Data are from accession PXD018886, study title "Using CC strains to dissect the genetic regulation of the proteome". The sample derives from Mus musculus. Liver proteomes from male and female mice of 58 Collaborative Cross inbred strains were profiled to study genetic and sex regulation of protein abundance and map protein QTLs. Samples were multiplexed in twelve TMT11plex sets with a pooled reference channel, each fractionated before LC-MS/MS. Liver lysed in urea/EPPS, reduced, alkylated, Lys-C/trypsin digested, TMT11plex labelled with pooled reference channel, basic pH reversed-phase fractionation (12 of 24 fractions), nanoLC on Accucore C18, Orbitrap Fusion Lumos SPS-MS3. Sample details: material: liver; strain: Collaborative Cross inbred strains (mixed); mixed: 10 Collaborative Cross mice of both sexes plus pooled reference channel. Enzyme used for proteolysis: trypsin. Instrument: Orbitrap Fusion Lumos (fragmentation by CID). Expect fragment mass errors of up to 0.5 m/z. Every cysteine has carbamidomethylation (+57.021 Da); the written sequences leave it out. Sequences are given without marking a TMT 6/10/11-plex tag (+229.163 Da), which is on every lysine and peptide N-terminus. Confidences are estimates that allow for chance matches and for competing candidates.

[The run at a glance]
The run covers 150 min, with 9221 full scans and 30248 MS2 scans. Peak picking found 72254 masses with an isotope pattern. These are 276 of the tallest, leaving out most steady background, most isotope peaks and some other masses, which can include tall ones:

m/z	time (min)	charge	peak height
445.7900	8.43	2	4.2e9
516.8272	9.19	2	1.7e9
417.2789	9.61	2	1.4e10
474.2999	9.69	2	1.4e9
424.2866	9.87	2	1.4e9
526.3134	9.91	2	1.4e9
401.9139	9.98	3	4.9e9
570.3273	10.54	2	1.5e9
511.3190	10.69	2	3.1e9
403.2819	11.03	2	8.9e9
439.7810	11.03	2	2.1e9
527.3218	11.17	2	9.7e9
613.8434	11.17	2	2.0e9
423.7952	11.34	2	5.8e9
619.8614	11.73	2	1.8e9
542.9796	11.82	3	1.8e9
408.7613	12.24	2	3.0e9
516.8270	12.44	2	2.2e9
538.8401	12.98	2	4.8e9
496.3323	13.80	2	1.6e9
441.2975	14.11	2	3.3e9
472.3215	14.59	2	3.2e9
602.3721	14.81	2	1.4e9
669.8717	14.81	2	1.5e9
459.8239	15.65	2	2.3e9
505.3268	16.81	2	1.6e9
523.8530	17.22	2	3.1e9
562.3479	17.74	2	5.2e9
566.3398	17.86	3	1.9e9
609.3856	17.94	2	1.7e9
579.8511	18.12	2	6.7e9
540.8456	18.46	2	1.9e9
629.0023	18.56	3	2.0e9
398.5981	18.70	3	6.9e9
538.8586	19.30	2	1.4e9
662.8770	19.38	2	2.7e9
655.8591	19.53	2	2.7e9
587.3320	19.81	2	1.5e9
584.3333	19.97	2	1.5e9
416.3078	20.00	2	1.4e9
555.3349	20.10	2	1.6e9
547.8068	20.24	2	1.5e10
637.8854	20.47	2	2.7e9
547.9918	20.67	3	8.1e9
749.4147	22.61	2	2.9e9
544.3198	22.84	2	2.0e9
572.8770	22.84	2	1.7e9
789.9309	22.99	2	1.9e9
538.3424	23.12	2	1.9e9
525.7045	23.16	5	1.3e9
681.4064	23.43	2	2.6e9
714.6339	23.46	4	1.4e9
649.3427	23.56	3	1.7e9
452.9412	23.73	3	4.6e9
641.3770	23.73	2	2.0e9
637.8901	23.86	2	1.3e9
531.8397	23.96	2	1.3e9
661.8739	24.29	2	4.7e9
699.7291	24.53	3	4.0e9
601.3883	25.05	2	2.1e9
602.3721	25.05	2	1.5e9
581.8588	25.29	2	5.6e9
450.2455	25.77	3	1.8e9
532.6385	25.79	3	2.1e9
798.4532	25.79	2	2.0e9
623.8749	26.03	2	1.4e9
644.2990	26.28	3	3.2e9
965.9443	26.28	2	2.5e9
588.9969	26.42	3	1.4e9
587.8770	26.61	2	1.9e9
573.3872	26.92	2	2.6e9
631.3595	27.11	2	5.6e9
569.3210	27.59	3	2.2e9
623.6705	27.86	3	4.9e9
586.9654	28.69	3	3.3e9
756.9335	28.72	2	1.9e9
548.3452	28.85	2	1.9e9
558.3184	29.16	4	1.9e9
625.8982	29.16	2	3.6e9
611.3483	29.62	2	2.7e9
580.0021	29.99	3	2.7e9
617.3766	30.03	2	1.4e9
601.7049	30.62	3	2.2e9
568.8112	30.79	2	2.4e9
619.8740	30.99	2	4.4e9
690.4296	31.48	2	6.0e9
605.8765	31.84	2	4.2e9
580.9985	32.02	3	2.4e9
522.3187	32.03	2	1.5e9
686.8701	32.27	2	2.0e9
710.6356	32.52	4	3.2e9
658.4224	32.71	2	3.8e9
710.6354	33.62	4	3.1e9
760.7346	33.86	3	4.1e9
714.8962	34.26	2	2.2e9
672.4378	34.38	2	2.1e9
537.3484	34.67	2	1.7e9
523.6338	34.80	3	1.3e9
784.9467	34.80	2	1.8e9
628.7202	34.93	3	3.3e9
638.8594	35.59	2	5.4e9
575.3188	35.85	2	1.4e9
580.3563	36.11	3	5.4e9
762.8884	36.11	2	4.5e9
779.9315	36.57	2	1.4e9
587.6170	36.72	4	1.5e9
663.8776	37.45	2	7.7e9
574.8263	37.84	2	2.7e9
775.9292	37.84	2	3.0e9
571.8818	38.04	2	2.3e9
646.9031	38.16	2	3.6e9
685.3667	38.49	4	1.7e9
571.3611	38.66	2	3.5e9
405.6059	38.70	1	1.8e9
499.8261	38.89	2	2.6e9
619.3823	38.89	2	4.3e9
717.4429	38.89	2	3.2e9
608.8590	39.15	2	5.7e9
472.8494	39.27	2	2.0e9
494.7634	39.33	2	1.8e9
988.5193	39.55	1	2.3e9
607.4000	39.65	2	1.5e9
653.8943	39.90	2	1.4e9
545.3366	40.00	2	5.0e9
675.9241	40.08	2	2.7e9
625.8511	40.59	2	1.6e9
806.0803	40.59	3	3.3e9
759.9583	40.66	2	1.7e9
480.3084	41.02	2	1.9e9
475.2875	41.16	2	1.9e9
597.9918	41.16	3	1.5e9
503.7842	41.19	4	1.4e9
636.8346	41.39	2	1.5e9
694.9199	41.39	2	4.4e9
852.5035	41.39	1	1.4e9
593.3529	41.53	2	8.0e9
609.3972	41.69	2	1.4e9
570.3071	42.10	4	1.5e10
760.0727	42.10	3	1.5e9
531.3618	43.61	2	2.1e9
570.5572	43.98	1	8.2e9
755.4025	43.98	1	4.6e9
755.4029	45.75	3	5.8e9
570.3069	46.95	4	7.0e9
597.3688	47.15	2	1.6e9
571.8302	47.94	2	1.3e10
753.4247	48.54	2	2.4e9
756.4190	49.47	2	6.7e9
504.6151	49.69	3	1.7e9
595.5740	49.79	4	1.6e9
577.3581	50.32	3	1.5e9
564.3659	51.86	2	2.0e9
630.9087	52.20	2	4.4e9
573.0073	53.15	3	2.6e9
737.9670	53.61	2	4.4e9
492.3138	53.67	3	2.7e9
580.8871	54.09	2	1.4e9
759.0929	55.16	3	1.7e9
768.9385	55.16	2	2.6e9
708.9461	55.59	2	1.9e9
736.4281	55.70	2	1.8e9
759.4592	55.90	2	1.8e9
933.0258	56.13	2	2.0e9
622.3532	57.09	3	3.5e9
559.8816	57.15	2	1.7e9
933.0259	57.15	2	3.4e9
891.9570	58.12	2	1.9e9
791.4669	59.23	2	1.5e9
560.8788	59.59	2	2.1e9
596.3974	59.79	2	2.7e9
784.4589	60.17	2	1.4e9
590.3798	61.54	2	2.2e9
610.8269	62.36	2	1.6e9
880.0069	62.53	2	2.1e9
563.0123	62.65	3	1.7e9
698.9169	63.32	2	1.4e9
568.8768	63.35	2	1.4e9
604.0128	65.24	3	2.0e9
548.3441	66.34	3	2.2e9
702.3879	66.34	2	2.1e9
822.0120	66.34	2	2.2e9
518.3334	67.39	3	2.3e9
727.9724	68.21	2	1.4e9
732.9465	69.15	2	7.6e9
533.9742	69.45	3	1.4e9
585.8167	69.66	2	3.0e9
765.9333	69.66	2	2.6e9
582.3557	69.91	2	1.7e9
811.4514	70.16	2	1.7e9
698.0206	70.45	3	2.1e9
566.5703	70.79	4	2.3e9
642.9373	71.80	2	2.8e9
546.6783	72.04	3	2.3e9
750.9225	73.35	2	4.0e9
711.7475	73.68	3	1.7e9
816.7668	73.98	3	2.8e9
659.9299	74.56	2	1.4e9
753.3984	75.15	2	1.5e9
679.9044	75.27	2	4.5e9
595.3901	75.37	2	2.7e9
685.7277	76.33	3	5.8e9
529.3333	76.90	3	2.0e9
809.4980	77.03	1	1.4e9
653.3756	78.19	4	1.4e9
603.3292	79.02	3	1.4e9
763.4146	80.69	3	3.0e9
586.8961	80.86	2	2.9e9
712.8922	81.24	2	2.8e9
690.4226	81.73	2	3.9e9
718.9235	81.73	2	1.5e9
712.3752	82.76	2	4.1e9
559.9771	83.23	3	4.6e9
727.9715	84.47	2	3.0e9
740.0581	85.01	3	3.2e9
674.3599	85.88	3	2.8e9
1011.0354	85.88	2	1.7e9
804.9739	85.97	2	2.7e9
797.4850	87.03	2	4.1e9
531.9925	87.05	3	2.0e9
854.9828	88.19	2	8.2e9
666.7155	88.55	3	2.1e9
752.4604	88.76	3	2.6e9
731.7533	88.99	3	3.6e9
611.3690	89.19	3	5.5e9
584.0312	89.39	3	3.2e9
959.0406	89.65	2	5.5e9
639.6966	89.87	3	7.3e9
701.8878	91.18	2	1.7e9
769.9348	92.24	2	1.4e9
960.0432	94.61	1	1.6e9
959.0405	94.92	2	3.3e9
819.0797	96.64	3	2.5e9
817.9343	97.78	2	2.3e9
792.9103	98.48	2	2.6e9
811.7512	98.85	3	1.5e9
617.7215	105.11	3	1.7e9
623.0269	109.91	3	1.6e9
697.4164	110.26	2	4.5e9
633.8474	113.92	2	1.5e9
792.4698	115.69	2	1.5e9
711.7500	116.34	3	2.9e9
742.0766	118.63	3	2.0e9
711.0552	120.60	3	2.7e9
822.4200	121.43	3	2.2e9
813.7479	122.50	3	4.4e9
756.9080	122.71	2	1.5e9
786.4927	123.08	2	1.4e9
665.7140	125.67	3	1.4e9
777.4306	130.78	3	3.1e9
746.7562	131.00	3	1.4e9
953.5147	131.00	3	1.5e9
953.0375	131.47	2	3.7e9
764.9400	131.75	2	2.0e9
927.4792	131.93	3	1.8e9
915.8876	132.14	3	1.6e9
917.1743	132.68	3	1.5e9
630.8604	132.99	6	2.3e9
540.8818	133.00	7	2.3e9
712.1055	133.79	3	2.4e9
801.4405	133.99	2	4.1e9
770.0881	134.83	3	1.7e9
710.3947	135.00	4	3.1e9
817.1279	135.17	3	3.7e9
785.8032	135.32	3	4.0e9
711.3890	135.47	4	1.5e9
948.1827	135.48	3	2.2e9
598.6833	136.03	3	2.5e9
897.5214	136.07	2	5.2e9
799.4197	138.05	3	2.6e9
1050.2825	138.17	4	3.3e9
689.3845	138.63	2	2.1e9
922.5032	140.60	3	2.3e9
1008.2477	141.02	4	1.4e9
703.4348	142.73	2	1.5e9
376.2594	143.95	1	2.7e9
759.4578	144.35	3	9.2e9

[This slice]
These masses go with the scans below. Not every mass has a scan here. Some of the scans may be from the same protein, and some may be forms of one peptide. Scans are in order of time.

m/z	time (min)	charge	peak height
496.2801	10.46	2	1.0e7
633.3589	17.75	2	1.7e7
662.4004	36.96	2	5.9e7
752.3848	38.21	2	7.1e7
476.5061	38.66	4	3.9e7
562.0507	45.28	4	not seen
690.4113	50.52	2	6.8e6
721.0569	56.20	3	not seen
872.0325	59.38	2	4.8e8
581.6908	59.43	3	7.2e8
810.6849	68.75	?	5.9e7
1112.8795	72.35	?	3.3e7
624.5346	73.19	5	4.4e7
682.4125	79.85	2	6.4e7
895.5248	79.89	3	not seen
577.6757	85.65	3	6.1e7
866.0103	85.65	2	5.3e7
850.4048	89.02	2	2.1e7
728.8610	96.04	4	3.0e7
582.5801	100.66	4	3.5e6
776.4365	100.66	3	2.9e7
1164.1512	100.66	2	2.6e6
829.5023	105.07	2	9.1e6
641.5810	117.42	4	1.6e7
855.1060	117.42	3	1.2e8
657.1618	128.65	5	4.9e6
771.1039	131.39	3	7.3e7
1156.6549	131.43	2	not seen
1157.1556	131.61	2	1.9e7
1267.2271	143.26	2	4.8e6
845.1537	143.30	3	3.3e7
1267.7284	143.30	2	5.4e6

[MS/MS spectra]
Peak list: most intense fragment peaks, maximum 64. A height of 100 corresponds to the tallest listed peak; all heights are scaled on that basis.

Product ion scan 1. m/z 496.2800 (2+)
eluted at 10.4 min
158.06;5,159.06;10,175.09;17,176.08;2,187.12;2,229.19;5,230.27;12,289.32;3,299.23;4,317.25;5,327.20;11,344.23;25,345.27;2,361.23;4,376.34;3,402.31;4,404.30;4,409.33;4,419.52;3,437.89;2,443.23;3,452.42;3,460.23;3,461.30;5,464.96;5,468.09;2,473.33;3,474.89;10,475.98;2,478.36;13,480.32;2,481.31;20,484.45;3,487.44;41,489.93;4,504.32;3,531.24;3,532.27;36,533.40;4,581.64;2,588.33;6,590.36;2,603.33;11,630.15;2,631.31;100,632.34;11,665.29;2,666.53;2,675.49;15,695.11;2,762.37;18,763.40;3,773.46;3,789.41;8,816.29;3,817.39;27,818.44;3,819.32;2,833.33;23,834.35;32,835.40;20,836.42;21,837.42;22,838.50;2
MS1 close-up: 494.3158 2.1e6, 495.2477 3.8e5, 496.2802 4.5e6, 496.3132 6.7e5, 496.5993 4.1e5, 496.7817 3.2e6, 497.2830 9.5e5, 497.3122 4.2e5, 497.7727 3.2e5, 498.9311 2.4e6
Candidates:
1. SSGAVWR - 99%
From: Zinc-alpha-2-glycoprotein (Azgp1, Q64726)
What each peak is: y1 175.09, y2 361.23, y3 460.23, y4 531.24, y5 588.33, y6 675.49, b1 317.25, b2 404.30, b3 461.30, b4 532.27, b5 631.31, b6 817.39, y1-NH3 158.06, y2-NH3 344.23, a4 504.32, a5 603.33, a6 789.41, precursor-H2O++ 487.44, imm. W 159.06, b4 iso1 533.40, b5 iso1 632.34, b6 iso1 818.44

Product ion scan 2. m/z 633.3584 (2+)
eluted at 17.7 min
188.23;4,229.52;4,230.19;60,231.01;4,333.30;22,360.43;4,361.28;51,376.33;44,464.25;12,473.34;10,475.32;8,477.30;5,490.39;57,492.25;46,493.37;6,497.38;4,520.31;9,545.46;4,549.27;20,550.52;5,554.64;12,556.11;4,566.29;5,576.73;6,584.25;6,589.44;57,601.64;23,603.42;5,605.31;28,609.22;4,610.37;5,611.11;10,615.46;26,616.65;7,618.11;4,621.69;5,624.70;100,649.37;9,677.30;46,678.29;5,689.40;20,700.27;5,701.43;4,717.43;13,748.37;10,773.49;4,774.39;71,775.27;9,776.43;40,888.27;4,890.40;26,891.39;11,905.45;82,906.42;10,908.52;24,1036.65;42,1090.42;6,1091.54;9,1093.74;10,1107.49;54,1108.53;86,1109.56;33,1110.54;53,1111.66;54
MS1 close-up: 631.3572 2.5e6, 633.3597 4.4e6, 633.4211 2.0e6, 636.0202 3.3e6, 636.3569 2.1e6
Candidates:
1. MMGQVNK - 99%
From: Cytochrome P450 2A12 (Cyp2a12, P56593)
What each peak is: y1 376.33, y2 490.39, y3 589.44, y4 717.43, y5 774.39, y6 905.45, b1 361.28, b2 492.25, b3 549.27, b4 677.30, b5 776.43, b6 890.40, y2-NH3 473.34, a1 333.30, a2 464.25, a4 649.37, a5 748.37, precursor-H2O++ 624.70, b2 iso1 493.37, b4 iso1 678.29, y5 iso1 775.27, b6 iso1 891.39, y6 iso1 906.42

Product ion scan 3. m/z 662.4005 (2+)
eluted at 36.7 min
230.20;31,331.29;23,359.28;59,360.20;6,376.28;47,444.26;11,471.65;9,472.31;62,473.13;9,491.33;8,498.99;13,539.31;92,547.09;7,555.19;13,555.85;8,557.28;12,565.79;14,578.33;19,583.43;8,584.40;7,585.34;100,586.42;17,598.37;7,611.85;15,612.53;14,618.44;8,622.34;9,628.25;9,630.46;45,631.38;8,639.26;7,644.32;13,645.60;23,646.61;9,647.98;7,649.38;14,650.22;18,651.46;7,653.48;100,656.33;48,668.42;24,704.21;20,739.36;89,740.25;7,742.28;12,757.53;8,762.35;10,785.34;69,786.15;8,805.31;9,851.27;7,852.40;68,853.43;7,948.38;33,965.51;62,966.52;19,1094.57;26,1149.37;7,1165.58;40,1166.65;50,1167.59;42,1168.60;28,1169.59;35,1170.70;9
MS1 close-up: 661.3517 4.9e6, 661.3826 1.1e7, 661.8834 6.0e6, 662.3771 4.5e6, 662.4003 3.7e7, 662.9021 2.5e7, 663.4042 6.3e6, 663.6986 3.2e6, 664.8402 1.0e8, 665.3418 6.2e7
Candidates:
1. ELLAEYK - 99%
From: Sulfite oxidase, mitochondrial (Suox, Q8R086)
What each peak is: y1 376.28, y2 539.31, y3 668.42, y4 739.36, y5 852.40, y6 965.51, b1 359.28, b2 472.31, b3 585.34, b4 656.33, b5 785.34, b6 948.38, a1 331.29, a2 444.26, a3 557.28, a5 757.53, precursor-H2O++ 653.48, b1 iso1 360.20, b2 iso1 473.13, b3 iso1 586.42, y4 iso1 740.25, b5 iso1 786.15, y5 iso1 853.43, y6 iso1 966.52

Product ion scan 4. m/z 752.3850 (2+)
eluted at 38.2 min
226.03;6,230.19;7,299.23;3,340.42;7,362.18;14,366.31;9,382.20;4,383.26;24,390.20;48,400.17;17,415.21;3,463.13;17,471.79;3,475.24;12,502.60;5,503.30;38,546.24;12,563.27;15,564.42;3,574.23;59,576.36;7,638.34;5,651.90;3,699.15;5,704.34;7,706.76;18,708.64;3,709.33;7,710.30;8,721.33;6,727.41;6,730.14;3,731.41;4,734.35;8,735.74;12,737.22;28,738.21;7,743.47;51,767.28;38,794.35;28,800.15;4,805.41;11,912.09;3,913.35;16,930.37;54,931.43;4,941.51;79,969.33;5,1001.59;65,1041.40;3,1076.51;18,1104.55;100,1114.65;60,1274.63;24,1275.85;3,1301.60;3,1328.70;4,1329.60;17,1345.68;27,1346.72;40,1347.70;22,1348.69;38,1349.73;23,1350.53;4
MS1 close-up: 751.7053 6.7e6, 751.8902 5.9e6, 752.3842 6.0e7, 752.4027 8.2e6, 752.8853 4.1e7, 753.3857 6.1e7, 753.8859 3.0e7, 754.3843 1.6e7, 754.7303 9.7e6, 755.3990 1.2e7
Candidates:
1. CLAYGFYPQR - 99%
From: Zinc-alpha-2-glycoprotein (Azgp1, Q64726)
What each peak is: y3 400.17, y4 563.27, y5 710.30, y6 767.28, y7 930.37, y8 1001.59, y9 1114.65, b1 390.20, b2 503.30, b3 574.23, b4 737.22, b5 794.35, b6 941.51, b7 1104.55, b9 1329.60, y3-H2O 382.20, y3-NH3 383.26, a1 362.18, a2 475.24, a4 709.33, a7 1076.51, a9 1301.60, a3 or y4-NH3 546.24, y7-NH3 or a6 913.35, precursor-H2O++ 743.47, y4 iso1 564.42, b4 iso1 738.21, y7 iso1 931.43

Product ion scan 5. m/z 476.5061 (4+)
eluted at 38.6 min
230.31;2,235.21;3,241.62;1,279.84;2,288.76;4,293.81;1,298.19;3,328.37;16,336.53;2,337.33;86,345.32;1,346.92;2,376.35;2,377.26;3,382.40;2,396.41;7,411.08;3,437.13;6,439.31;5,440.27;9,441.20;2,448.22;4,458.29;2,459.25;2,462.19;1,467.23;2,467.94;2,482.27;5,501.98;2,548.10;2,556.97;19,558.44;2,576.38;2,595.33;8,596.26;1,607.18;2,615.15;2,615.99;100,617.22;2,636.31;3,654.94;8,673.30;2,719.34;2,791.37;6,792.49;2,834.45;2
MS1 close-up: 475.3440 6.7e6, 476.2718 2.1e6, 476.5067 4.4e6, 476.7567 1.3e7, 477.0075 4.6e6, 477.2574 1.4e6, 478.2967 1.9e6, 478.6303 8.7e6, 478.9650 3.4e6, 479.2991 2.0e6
Candidates:
1. N[Deamidated]HLPVPNLDPHTYR - 98%
From: Sulfite oxidase, mitochondrial (Suox, Q8R086)
What each peak is: y3 439.31, y4++ 288.76, y5 673.30, y5++ 337.33, y9++ 556.97, y11++ 654.94, b2 482.27, b3 595.33, b3++ 298.19, b5 791.37, b5++ 396.41, b9++ 615.99, y5-H2O++ 328.37, b3 iso1 596.26, b5 iso1 792.49

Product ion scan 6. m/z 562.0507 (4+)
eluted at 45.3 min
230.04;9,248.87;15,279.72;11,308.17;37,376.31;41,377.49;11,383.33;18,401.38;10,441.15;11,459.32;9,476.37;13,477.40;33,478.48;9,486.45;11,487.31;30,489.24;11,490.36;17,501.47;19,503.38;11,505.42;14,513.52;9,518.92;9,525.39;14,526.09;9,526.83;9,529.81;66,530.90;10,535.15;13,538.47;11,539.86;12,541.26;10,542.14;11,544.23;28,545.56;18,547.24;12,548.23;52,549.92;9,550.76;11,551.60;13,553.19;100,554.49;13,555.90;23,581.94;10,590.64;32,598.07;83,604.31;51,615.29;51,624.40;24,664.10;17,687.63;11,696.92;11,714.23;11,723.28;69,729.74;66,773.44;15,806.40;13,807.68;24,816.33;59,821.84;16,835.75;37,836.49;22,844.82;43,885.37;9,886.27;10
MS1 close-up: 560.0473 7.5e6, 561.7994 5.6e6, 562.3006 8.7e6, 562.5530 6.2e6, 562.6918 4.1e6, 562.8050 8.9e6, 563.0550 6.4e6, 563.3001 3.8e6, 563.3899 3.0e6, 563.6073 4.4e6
Candidates:
1. EGAQATGQSQGEALPNTK - 98%
From: Armadillo repeat containing, X-linked 4 (Armcx4, E9PWM3)
What each peak is: y1 376.31, y2 477.40, y7++ 501.47, y12++ 729.74, y14++ 816.33, b3 487.31, b4 615.29, b12++ 687.63, b13++ 723.28, a3 or y2-H2O 459.32, y1 iso1 377.49, y2 iso1 478.48

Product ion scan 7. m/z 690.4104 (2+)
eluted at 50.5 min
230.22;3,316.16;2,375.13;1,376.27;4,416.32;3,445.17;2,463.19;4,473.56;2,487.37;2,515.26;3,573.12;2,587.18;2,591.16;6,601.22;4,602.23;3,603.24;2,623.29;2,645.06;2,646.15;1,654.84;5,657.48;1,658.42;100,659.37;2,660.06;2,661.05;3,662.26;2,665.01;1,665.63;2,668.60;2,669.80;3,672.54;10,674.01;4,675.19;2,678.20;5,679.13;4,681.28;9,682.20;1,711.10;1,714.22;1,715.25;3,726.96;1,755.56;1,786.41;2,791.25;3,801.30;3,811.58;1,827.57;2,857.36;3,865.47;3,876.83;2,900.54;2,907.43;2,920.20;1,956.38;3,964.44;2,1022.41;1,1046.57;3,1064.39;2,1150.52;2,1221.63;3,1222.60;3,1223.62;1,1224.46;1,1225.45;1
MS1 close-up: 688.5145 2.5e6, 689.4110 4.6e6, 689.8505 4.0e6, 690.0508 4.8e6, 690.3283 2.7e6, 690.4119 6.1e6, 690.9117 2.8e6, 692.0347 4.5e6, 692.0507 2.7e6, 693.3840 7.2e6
Candidates:
1. WVSLAAM[Oxidation]K - 90%
From: Ubiquitin thioesterase otulin (Otulin, Q3UCV8)
What each peak is: y1 376.27, y6 865.47, y7 964.44, b1 416.32, b2 515.26, b4 715.25, b6 857.36, precursor-H2O++ 681.28

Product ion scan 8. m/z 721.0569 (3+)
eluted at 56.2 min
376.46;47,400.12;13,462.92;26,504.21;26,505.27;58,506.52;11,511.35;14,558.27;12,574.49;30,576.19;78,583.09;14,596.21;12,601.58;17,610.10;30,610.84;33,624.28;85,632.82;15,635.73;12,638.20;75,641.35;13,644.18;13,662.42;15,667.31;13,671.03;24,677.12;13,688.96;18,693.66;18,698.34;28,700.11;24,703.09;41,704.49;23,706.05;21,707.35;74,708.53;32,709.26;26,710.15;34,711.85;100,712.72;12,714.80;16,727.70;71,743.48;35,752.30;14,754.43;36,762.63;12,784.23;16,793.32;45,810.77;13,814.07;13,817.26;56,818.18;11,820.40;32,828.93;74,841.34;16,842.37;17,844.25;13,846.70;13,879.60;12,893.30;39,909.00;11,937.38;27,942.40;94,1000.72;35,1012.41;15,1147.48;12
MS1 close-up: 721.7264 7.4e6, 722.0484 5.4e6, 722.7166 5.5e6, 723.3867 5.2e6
Candidates:
1. NAPELSTPSSQLMAEK - 99%
From: Uncharacterized protein C6orf132 homolog (Q91Z58)
What each peak is: y2 505.27, y3 576.19, y4 707.35, y5 820.40, y9++ 610.10, y11++ 704.49, b4 641.35, b5 754.43, b6 841.34, b7 942.40, b12++ 727.70, b13++ 793.32, b14++ 828.93, b15++ 893.30, y3-H2O 558.27, b4-NH3 624.28, b8-H2O++ 511.35, b11-H2O++ 662.42, y4 iso1 708.53

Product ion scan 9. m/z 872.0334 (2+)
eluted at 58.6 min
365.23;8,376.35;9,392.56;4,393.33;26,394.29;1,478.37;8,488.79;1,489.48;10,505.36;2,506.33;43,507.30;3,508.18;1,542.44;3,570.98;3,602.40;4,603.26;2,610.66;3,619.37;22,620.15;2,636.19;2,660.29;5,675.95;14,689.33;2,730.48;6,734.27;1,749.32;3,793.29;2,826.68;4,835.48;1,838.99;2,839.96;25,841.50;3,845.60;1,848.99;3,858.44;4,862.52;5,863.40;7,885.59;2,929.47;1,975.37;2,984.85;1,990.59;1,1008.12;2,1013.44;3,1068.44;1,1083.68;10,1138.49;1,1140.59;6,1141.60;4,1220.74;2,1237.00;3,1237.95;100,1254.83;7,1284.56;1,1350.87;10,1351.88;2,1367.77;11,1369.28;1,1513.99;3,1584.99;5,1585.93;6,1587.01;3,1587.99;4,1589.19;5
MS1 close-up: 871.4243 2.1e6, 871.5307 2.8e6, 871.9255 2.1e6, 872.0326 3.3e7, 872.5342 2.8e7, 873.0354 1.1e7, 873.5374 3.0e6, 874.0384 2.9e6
Candidates:
1. YLPGPQQQIIK - 99%
From: Cytochrome P450 2A12 (Cyp2a12, P56593)
What each peak is: y1 376.35, y2 489.48, y3 602.40, y4 730.48, y5 858.44, y7 1083.68, y7++ 542.44, y8 1140.59, y8++ 570.98, y9 1237.95, y9++ 619.37, y10 1350.87, y10++ 675.95, b1 393.33, b2 506.33, b4 660.29, b7 1013.44, b9 1254.83, b10 1367.77, y5-NH3 841.50, a1 365.23, a2 478.37, b1 iso1 394.29, b2 iso1 507.30, y10 iso1 1351.88

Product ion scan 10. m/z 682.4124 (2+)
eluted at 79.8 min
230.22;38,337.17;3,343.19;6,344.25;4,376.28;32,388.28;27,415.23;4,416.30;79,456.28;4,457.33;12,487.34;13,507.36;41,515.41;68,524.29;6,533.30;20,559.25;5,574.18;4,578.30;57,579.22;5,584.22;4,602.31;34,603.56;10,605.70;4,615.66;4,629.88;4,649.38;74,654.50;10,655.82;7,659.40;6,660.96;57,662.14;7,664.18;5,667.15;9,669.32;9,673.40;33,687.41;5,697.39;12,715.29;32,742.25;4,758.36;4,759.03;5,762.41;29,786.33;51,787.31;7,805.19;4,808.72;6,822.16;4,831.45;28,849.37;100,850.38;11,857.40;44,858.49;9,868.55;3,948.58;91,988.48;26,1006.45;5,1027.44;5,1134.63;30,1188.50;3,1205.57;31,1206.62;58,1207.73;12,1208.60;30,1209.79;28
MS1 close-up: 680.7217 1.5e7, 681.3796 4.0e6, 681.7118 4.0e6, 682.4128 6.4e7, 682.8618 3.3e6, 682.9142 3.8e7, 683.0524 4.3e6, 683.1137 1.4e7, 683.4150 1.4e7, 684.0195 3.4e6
Relative to scan 7, the neutral mass is about 16.00 Da lighter. Shared peaks include scan 7's b1, b2, b4, b6 and y1. Shifted by that mass: scan 7's y6 to 849.37, y7 to 948.58.
Candidates:
1. WVSLAAMK - 99%
From: Ubiquitin thioesterase otulin (Otulin, Q3UCV8)
What each peak is: y1 376.28, y2 507.36, y3 578.30, y4 649.38, y5 762.41, y6 849.37, y7 948.58, b1 416.30, b2 515.41, b3 602.31, b4 715.29, b5 786.33, b6 857.40, b7 988.48, y6-H2O 831.45, b3-H2O 584.22, b4-H2O 697.39, a1 388.28, a2 487.34, a3 574.18, a4 687.41, a5 758.36, precursor-H2O++ 673.40, y3 iso1 579.22, b5 iso1 787.31, y6 iso1 850.38, b6 iso1 858.49

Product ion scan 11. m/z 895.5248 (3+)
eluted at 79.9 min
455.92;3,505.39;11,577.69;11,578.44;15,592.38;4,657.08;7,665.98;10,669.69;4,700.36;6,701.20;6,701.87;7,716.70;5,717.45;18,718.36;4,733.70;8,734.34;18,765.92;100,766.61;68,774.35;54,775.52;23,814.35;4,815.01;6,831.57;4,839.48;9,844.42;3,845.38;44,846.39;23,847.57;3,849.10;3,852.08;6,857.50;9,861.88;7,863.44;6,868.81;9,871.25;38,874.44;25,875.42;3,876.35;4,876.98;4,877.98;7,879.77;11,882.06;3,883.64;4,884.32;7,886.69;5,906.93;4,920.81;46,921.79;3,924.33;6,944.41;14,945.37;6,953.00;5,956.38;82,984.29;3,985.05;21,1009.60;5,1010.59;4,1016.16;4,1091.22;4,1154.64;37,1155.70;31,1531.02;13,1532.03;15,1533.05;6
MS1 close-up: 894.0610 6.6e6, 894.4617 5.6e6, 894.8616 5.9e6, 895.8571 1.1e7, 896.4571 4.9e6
Candidates:
1. KIPIVSSM[Oxidation]AEPLVAGPDEK - 99%
From: Na(+)/H(+) exchange regulatory cofactor NHE-RF3 (Pdzk1, Q9JIL4)
What each peak is: y2 505.39, y4 717.45, y5 774.35, y6 845.38, y7 944.41, y9 1154.64, y9++ 577.69, b4++ 455.92, b5 1009.60, b7++ 592.38, b8++ 665.98, b10 1531.02, b10++ 765.92, b12++ 871.25, b13++ 920.81, b14++ 956.38, b15++ 985.05, y4 iso1 718.36, y5 iso1 775.52, y6 iso1 846.39, y7 iso1 945.37, y9 iso1 1155.70, b10 iso1 1532.03

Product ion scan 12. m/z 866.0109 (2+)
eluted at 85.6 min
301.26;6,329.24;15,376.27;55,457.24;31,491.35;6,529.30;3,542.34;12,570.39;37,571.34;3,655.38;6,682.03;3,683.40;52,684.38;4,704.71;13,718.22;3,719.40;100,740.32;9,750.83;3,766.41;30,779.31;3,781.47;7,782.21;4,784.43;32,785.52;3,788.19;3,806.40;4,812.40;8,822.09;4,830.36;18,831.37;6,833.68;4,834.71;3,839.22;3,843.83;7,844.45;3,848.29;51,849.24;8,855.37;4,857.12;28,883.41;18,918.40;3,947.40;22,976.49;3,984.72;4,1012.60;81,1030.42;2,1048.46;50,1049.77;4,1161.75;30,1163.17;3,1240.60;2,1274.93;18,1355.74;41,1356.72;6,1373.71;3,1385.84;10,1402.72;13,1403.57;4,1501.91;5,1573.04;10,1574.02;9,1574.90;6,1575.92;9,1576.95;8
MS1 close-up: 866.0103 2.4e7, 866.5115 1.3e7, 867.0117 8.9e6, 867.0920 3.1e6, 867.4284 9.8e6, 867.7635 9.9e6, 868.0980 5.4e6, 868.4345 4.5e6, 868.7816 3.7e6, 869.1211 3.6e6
Candidates:
1. VQLLTVEPMDK - 99%
From: Calmin (Clmn, Q8C5W0)
What each peak is: y1 376.27, y2 491.35, y4 719.40, y5 848.29, y6 947.40, y7 1048.46, y8 1161.75, y10 1402.72, b1 329.24, b2 457.24, b3 570.39, b4 683.40, b5 784.43, b6 883.41, b7 1012.60, b9 1240.60, b10 1355.74, y5-H2O 830.36, y7-H2O 1030.42, b5-H2O 766.41, a1 301.26, a3 542.34, a4 655.38, precursor-H2O++ 857.12, b3 iso1 571.34, b4 iso1 684.38, b5 iso1 785.52, y5 iso1 849.24, b10 iso1 1356.72, y10 iso1 1403.57

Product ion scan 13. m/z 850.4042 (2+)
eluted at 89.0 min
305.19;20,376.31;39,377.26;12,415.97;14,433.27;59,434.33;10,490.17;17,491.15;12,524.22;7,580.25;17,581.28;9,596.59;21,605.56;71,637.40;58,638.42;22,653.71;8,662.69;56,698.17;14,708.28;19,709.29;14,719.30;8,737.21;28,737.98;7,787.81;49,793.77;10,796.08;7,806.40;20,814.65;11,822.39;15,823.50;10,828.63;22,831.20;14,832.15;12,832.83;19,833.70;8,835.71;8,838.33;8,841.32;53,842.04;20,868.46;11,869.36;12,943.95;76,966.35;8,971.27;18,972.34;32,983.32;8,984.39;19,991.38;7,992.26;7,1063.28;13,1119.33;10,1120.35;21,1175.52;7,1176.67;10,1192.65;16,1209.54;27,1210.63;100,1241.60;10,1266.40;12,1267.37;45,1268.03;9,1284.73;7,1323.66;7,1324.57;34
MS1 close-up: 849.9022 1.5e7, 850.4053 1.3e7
Candidates: no confident match

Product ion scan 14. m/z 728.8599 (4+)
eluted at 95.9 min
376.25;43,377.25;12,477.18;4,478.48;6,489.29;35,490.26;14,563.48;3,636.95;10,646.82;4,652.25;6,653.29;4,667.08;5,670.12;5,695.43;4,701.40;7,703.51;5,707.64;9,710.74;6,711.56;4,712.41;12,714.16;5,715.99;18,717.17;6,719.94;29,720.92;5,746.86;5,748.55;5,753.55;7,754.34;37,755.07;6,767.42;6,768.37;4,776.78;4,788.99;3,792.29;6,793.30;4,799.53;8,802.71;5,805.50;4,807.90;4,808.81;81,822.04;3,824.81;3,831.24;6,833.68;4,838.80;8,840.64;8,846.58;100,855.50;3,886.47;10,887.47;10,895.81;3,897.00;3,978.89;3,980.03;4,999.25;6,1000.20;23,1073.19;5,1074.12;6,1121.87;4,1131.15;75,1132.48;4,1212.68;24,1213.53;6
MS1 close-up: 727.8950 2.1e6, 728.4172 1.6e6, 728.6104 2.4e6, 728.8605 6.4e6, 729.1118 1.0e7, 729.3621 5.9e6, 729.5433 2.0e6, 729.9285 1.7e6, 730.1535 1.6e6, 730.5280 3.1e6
Candidates:
1. GEYNVYSTFQSHEPEFDYLK selected as M+1 - 70%
2. GEYN[Deamidated]VYSTFQSHEPEFDYLK - 15%
Deamidation and a 13C precursor both add about 1 Da.
From: Serine/threonine-protein phosphatase 2A 55 kDa regulatory subunit B alpha isoform (Ppp2r2a, Q6P1F6) (or a close relative)
What each peak is for the first candidate: y1 376.25, y2 489.29, y4 767.42, y15+++ 707.64, b5 792.29, b12++ 822.04, b13++ 886.47, b16++ 1073.19, y1 iso1 377.25, y2 iso1 490.26

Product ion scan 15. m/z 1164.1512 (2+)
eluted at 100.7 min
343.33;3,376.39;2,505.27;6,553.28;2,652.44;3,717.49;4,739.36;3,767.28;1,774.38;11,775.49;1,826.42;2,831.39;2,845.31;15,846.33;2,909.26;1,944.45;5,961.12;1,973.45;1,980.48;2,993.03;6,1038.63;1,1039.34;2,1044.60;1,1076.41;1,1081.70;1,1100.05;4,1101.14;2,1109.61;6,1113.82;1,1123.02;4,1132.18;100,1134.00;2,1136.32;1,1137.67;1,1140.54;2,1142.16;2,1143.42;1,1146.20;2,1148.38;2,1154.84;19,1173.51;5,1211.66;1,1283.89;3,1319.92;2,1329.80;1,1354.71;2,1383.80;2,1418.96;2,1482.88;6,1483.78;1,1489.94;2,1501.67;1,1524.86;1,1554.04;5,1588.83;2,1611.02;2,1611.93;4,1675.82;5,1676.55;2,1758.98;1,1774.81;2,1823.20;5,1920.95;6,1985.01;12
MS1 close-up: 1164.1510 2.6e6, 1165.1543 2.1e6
Against scan 11, the neutral mass is about 357.26 Da lighter. The peaks in common include that scan's y2, y4, y5, y6 and y9. Shifted by that mass: that scan's b5 to 652.44 (b4 here), b10 to 1173.51 (b9 here).
Candidates:
1. IPIVSSM[Oxidation]AEPLVAGPDEK - 99%
From: Na(+)/H(+) exchange regulatory cofactor NHE-RF3 (Pdzk1, Q9JIL4)
What each peak is: y1 376.39, y2 505.27, y4 717.49, y5 774.38, y6 845.31, y9 1154.84, y10 1283.89, y11 1354.71, y13 1588.83, y14 1675.82, y17 1985.01, y17++ 993.03, b1 343.33, b4 652.44, b5 739.36, b9 1173.51, b11 1383.80, b12 1482.88, b13 1554.04, b16 1823.20, y5 iso1 775.49, y6 iso1 846.33

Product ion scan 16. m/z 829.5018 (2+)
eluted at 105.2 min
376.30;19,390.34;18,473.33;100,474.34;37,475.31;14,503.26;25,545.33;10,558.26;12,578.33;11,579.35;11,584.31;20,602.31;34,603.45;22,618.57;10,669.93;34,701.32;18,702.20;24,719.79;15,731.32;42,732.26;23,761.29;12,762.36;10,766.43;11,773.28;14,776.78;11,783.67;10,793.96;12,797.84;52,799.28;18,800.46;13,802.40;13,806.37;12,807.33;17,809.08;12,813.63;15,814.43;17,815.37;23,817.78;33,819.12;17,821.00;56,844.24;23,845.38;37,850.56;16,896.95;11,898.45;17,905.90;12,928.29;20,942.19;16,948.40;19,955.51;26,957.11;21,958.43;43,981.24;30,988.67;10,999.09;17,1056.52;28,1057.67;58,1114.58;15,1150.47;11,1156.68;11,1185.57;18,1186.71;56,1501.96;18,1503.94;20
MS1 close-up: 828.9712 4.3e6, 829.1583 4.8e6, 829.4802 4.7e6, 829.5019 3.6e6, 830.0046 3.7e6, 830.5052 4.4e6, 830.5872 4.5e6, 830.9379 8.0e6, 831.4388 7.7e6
Candidates:
1. CIVEILVEPK - 99%
From: Furin (Furin, P23188)
What each peak is: y1 376.30, y2 473.33, y4 701.32, y5 814.43, y8++ 578.33, b2 503.26, b4 731.32, b8 1185.57, b3-H2O or y3-H2O 584.31, y3 or b3 602.31, b7 or y7 1056.52, y2 iso1 474.34, b4 iso1 732.26

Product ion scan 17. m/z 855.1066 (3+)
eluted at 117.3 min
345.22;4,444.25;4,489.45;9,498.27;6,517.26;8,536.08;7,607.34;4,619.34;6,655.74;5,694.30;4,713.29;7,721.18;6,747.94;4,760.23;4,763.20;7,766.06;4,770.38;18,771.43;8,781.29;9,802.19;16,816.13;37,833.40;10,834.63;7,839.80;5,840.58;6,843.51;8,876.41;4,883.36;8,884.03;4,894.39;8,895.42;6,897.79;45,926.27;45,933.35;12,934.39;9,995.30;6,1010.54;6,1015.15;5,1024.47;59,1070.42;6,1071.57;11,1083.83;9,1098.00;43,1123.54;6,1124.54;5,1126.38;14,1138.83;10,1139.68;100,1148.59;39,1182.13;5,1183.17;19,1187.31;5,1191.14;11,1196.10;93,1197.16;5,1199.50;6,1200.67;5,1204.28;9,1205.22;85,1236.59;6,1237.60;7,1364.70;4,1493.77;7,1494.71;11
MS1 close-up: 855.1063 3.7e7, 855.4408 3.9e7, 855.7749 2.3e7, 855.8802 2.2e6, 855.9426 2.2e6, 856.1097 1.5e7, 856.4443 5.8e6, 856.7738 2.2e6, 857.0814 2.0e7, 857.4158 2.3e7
Candidates:
1. DVYSSITQLQEHYGPVFTIH - 99%
From: Cytochrome P450 2A12 (Cyp2a12, P56593)
What each peak is: y4 517.26, y6 713.29, y7 770.38, y8 933.35, y9 1070.42, y10 1199.50, b1 345.22, b2 444.25, b3 607.34, b4 694.30, b5 781.29, b6 894.39, b7 995.30, b8 1123.54, b9 1236.59, b10 1364.70, b11 1493.77, b12++ 816.13, b13++ 897.79, b14++ 926.27, b16++ 1024.47, b17++ 1098.00, b19++ 1204.28, b6-H2O 876.41, b19-NH3++ or b19-H2O++ 1196.10, y7 iso1 771.43, b6 iso1 895.42, y8 iso1 934.39, b8 iso1 1124.54, y10 iso1 1200.67

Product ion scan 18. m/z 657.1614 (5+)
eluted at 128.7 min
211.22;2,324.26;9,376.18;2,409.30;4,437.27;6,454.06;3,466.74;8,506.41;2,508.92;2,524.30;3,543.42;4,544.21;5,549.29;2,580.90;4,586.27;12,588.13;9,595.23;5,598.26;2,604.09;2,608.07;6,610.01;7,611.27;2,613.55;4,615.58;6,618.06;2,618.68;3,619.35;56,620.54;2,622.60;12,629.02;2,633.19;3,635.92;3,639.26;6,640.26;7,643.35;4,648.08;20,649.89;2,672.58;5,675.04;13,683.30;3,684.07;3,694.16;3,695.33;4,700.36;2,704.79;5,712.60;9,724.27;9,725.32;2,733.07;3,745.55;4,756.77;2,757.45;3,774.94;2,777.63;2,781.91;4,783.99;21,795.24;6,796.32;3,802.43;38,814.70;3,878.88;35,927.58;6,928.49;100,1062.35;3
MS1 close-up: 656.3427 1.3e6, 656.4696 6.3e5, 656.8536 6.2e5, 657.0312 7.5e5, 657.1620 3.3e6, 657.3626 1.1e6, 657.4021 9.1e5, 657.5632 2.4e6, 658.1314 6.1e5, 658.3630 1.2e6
Candidates:
1. RVVVLYGYDAVKEALVDHAEEFSGR selected as M+1 - 99%
From: Cytochrome P450 2A12 (Cyp2a12, P56593)
What each peak is: y5 595.23, y6 724.27, y7 795.24, y8++ 466.74, b9++ 648.08, b14+++ 675.04, b15+++ 712.60, b17+++ 783.99, y6 iso1 725.32, y7 iso1 796.32

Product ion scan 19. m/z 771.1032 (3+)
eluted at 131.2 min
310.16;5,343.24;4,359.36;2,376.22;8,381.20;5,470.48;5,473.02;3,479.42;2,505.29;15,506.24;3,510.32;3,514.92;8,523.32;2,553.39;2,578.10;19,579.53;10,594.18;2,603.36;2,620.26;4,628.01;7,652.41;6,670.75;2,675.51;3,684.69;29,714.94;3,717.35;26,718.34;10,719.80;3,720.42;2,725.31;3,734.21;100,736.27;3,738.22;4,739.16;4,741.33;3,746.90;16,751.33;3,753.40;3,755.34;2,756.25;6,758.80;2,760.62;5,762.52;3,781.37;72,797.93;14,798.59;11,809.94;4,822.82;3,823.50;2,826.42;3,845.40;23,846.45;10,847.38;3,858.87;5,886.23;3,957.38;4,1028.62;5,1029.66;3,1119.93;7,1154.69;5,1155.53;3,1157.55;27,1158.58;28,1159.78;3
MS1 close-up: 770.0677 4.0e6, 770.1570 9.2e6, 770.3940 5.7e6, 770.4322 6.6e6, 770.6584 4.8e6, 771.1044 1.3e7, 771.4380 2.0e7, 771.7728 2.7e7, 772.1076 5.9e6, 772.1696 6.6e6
Compared with scan 15, the neutral mass is about 16.00 Da lighter. The peaks in common include scan 15's b1, b4, y1, y2, y4, y6 and y9. Shifted by that mass: scan 15's b9 to 1157.55.
Candidates:
1. IPIVSSMAEPLVAGPDEK - 99%
From: Na(+)/H(+) exchange regulatory cofactor NHE-RF3 (Pdzk1, Q9JIL4)
What each peak is: y1 376.22, y2 505.29, y3 620.26, y4 717.35, y6 845.40, y9 1154.69, y9++ 578.10, b1 343.24, b3 553.39, b4 652.41, b6 826.42, b8 1028.62, b9 1157.55, b9++ 579.53, b11++ 684.69, b12++ 734.21, b14++ 797.93, y2 iso1 506.24, y4 iso1 718.34, b8 iso1 1029.66, y9 iso1 1155.53

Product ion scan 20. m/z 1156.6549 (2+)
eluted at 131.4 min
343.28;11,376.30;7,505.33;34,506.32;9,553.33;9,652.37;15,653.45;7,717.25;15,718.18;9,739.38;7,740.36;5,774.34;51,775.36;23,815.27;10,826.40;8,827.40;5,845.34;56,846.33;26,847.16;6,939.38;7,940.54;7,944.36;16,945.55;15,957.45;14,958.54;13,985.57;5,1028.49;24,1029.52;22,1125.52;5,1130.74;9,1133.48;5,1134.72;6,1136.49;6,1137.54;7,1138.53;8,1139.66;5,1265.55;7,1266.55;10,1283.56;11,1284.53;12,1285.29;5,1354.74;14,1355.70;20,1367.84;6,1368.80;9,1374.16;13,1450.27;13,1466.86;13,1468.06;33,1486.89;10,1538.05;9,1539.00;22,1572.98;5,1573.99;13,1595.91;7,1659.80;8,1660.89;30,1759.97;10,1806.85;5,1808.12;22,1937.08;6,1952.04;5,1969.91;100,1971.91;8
Candidates:
1. IPIVSSMAEPLVAGPDEK selected as M+1 - 99%
From: Na(+)/H(+) exchange regulatory cofactor NHE-RF3 (Pdzk1, Q9JIL4)
What each peak is: y1 376.30, y2 505.33, y4 717.25, y5 774.34, y6 845.34, y7 944.36, y10 1283.56, y11 1354.74, y14 1659.80, b1 343.28, b3 553.33, b4 652.37, b5 739.38, b6 826.40, b7 957.45, b8 1028.49, b11 1367.84, b12 1466.86, b16 1806.85, y9-H2O 1136.49, y9-NH3 1137.54, y10-H2O 1265.55, y10-NH3 1266.55, y17-NH3 1952.04, b7-H2O 939.38, b7-NH3 940.54, y2 iso1 506.32, b4 iso1 653.45, y4 iso1 718.18, y5 iso1 775.36, y6 iso1 846.33

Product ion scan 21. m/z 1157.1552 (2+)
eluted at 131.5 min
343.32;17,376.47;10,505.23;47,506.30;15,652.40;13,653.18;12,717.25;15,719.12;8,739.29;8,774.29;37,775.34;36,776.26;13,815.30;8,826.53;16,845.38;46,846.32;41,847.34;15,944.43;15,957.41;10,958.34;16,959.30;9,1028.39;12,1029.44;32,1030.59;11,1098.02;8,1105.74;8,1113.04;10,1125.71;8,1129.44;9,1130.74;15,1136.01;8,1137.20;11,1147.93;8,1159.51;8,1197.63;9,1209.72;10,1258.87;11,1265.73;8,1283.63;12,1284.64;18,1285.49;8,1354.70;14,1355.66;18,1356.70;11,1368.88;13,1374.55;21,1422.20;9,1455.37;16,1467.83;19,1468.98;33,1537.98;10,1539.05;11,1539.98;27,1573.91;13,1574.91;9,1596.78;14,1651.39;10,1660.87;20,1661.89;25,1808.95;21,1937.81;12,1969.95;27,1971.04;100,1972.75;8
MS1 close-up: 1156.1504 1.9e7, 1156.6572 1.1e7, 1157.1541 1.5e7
Candidates:
1. IPIVSSMAEPLVAGPDEK selected as M+2 - 99%
From: Na(+)/H(+) exchange regulatory cofactor NHE-RF3 (Pdzk1, Q9JIL4)
What each peak is: y2 505.23, y4 717.25, y5 774.29, y6 845.38, y7 944.43, y10 1283.63, y11 1354.70, b1 343.32, b4 652.40, b5 739.29, b6 826.53, b7 957.41, b8 1028.39, b13 1537.98, precursor-NH3++ 1147.93, y2 iso1 506.30, b13 iso1 1539.05

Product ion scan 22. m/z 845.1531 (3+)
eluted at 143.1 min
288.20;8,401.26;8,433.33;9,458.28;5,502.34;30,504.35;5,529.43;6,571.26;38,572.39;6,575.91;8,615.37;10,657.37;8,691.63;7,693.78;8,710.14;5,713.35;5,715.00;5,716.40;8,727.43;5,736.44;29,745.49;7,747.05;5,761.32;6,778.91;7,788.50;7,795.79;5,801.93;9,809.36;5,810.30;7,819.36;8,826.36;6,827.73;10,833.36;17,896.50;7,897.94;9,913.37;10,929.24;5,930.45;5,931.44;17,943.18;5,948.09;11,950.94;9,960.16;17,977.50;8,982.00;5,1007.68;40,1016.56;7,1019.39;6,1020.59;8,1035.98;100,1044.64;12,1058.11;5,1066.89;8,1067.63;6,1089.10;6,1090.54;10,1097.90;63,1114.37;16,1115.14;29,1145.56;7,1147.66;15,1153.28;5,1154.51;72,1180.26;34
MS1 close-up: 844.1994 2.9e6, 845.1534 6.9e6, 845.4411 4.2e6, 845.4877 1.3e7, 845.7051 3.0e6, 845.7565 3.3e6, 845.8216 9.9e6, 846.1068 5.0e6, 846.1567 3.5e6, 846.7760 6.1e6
Candidates:
1. VELPPPDLGPSSALSQTLTLLR - 99%
From: Conserved oligomeric Golgi complex subunit 6 (Cog6, Q8R3I3)
What each peak is: y2 288.20, y3 401.26, y4 502.34, y5 615.37, y6 716.40, y8 931.44, y9 1044.64, y13++ 693.78, y15++ 778.91, y19++ 982.00, b2 458.28, b3 571.26, b7 977.50, b8 1090.54, b9 1147.66, b13++ 745.49, b14++ 801.93, b17++ 960.16, b18++ 1016.56, b19++ 1066.89, b21++ 1180.26, y14-H2O++ 713.35, b11-H2O++ 657.37, b13-H2O++ 736.44, b17-H2O++ 950.94, b18-H2O++ 1007.68, b19-H2O++ 1058.11, b3 iso1 572.39

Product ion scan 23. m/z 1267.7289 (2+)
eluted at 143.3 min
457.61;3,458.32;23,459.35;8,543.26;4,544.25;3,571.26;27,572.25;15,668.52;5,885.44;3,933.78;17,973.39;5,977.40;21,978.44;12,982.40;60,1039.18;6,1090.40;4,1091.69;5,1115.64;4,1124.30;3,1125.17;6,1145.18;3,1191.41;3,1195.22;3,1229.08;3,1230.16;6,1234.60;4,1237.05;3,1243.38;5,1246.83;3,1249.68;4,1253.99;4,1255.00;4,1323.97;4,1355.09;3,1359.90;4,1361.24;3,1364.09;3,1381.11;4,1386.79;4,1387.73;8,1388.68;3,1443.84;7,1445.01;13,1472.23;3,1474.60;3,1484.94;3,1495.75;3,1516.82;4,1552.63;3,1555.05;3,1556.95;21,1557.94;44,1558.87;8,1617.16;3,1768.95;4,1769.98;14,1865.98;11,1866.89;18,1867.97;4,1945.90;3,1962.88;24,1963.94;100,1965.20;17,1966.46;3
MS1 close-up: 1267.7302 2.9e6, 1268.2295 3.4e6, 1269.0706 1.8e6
Candidates:
1. VELPPPDLGPSSALSQTLTLLR selected as M+1 - 90%
From: Conserved oligomeric Golgi complex subunit 6 (Cog6, Q8R3I3)
What each peak is: y10 1115.64, y13 1386.79, y14 1443.84, y15 1556.95, y17 1768.95, y18 1865.98, y18++ 933.78, y19 1962.88, y19++ 982.40, b2 458.32, b3 571.26, b4 668.52, b7 977.40, b8 1090.40, y19-NH3 1945.90, a3 543.26, b2 iso1 459.35, b7 iso1 978.44

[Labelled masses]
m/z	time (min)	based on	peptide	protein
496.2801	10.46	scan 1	SSGAVWR	Azgp1
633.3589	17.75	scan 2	MMGQVNK	Cyp2a12
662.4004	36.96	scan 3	ELLAEYK	Suox
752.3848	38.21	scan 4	CLAYGFYPQR	Azgp1
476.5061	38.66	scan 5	N[Deamidated]HLPVPNLDPHTYR	Suox
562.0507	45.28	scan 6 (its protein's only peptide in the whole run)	EGAQATGQSQGEALPNTK	Armcx4 (rests on one peptide)
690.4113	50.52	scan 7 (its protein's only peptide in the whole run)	WVSLAAM[Oxidation]K	Otulin (rests on one peptide)
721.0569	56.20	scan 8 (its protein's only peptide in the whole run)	NAPELSTPSSQLMAEK	Uncharacterized protein C6orf132 homolog (Q91Z58) (rests on one peptide)
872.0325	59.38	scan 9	YLPGPQQQIIK	Cyp2a12
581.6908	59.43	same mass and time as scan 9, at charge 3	YLPGPQQQIIK	Cyp2a12
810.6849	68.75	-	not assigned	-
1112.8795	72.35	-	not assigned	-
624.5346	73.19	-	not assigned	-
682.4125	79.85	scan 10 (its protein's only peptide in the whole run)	WVSLAAMK	Otulin (rests on one peptide)
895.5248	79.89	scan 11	KIPIVSSM[Oxidation]AEPLVAGPDEK	Pdzk1
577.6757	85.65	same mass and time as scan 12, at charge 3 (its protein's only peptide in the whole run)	VQLLTVEPMDK	Clmn (rests on one peptide)
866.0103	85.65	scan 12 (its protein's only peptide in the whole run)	VQLLTVEPMDK	Clmn (rests on one peptide)
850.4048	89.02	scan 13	not assigned	-
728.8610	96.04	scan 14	GEYNVYSTFQSHEPEFDYLK selected as M+1 (uncertain)	Ppp2r2a (or a close relative)
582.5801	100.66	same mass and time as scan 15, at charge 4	IPIVSSM[Oxidation]AEPLVAGPDEK	Pdzk1
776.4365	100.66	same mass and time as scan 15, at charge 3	IPIVSSM[Oxidation]AEPLVAGPDEK	Pdzk1
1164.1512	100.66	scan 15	IPIVSSM[Oxidation]AEPLVAGPDEK	Pdzk1
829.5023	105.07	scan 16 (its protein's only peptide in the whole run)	CIVEILVEPK	Furin (rests on one peptide)
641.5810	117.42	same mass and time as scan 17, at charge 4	DVYSSITQLQEHYGPVFTIH	Cyp2a12
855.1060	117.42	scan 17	DVYSSITQLQEHYGPVFTIH	Cyp2a12
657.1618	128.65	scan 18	RVVVLYGYDAVKEALVDHAEEFSGR selected as M+1	Cyp2a12
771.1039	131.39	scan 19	IPIVSSMAEPLVAGPDEK	Pdzk1
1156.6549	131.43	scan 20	IPIVSSMAEPLVAGPDEK selected as M+1	Pdzk1
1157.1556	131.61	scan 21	IPIVSSMAEPLVAGPDEK selected as M+2	Pdzk1
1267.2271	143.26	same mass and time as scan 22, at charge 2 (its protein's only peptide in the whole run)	VELPPPDLGPSSALSQTLTLLR	Cog6 (rests on one peptide)
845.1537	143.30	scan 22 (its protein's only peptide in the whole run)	VELPPPDLGPSSALSQTLTLLR	Cog6 (rests on one peptide)
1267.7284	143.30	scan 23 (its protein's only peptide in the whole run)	VELPPPDLGPSSALSQTLTLLR selected as M+1	Cog6 (rests on one peptide)

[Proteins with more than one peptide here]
- Scans 1 and 4: 2 peptides of Zinc-alpha-2-glycoprotein (Azgp1, Q64726). These scans cover residues 125-131 and 220-229 of its 307 residues.
- Scans 2, 9, 17 and 18: 4 peptides of Cytochrome P450 2A12 (Cyp2a12, P56593). These scans cover residues 52-71, 76-100, 203-209 and 228-238 of its 492 residues.
- Scans 3 and 5: 2 peptides of Sulfite oxidase, mitochondrial (Suox, Q8R086). These scans cover residues 151-157 and 219-232 of its 546 residues.
- Scans 11, 15, 19, 20 and 21: 2 peptides of Na(+)/H(+) exchange regulatory cofactor NHE-RF3 (Pdzk1, Q9JIL4). These scans cover residues 467-485 of its 519 residues.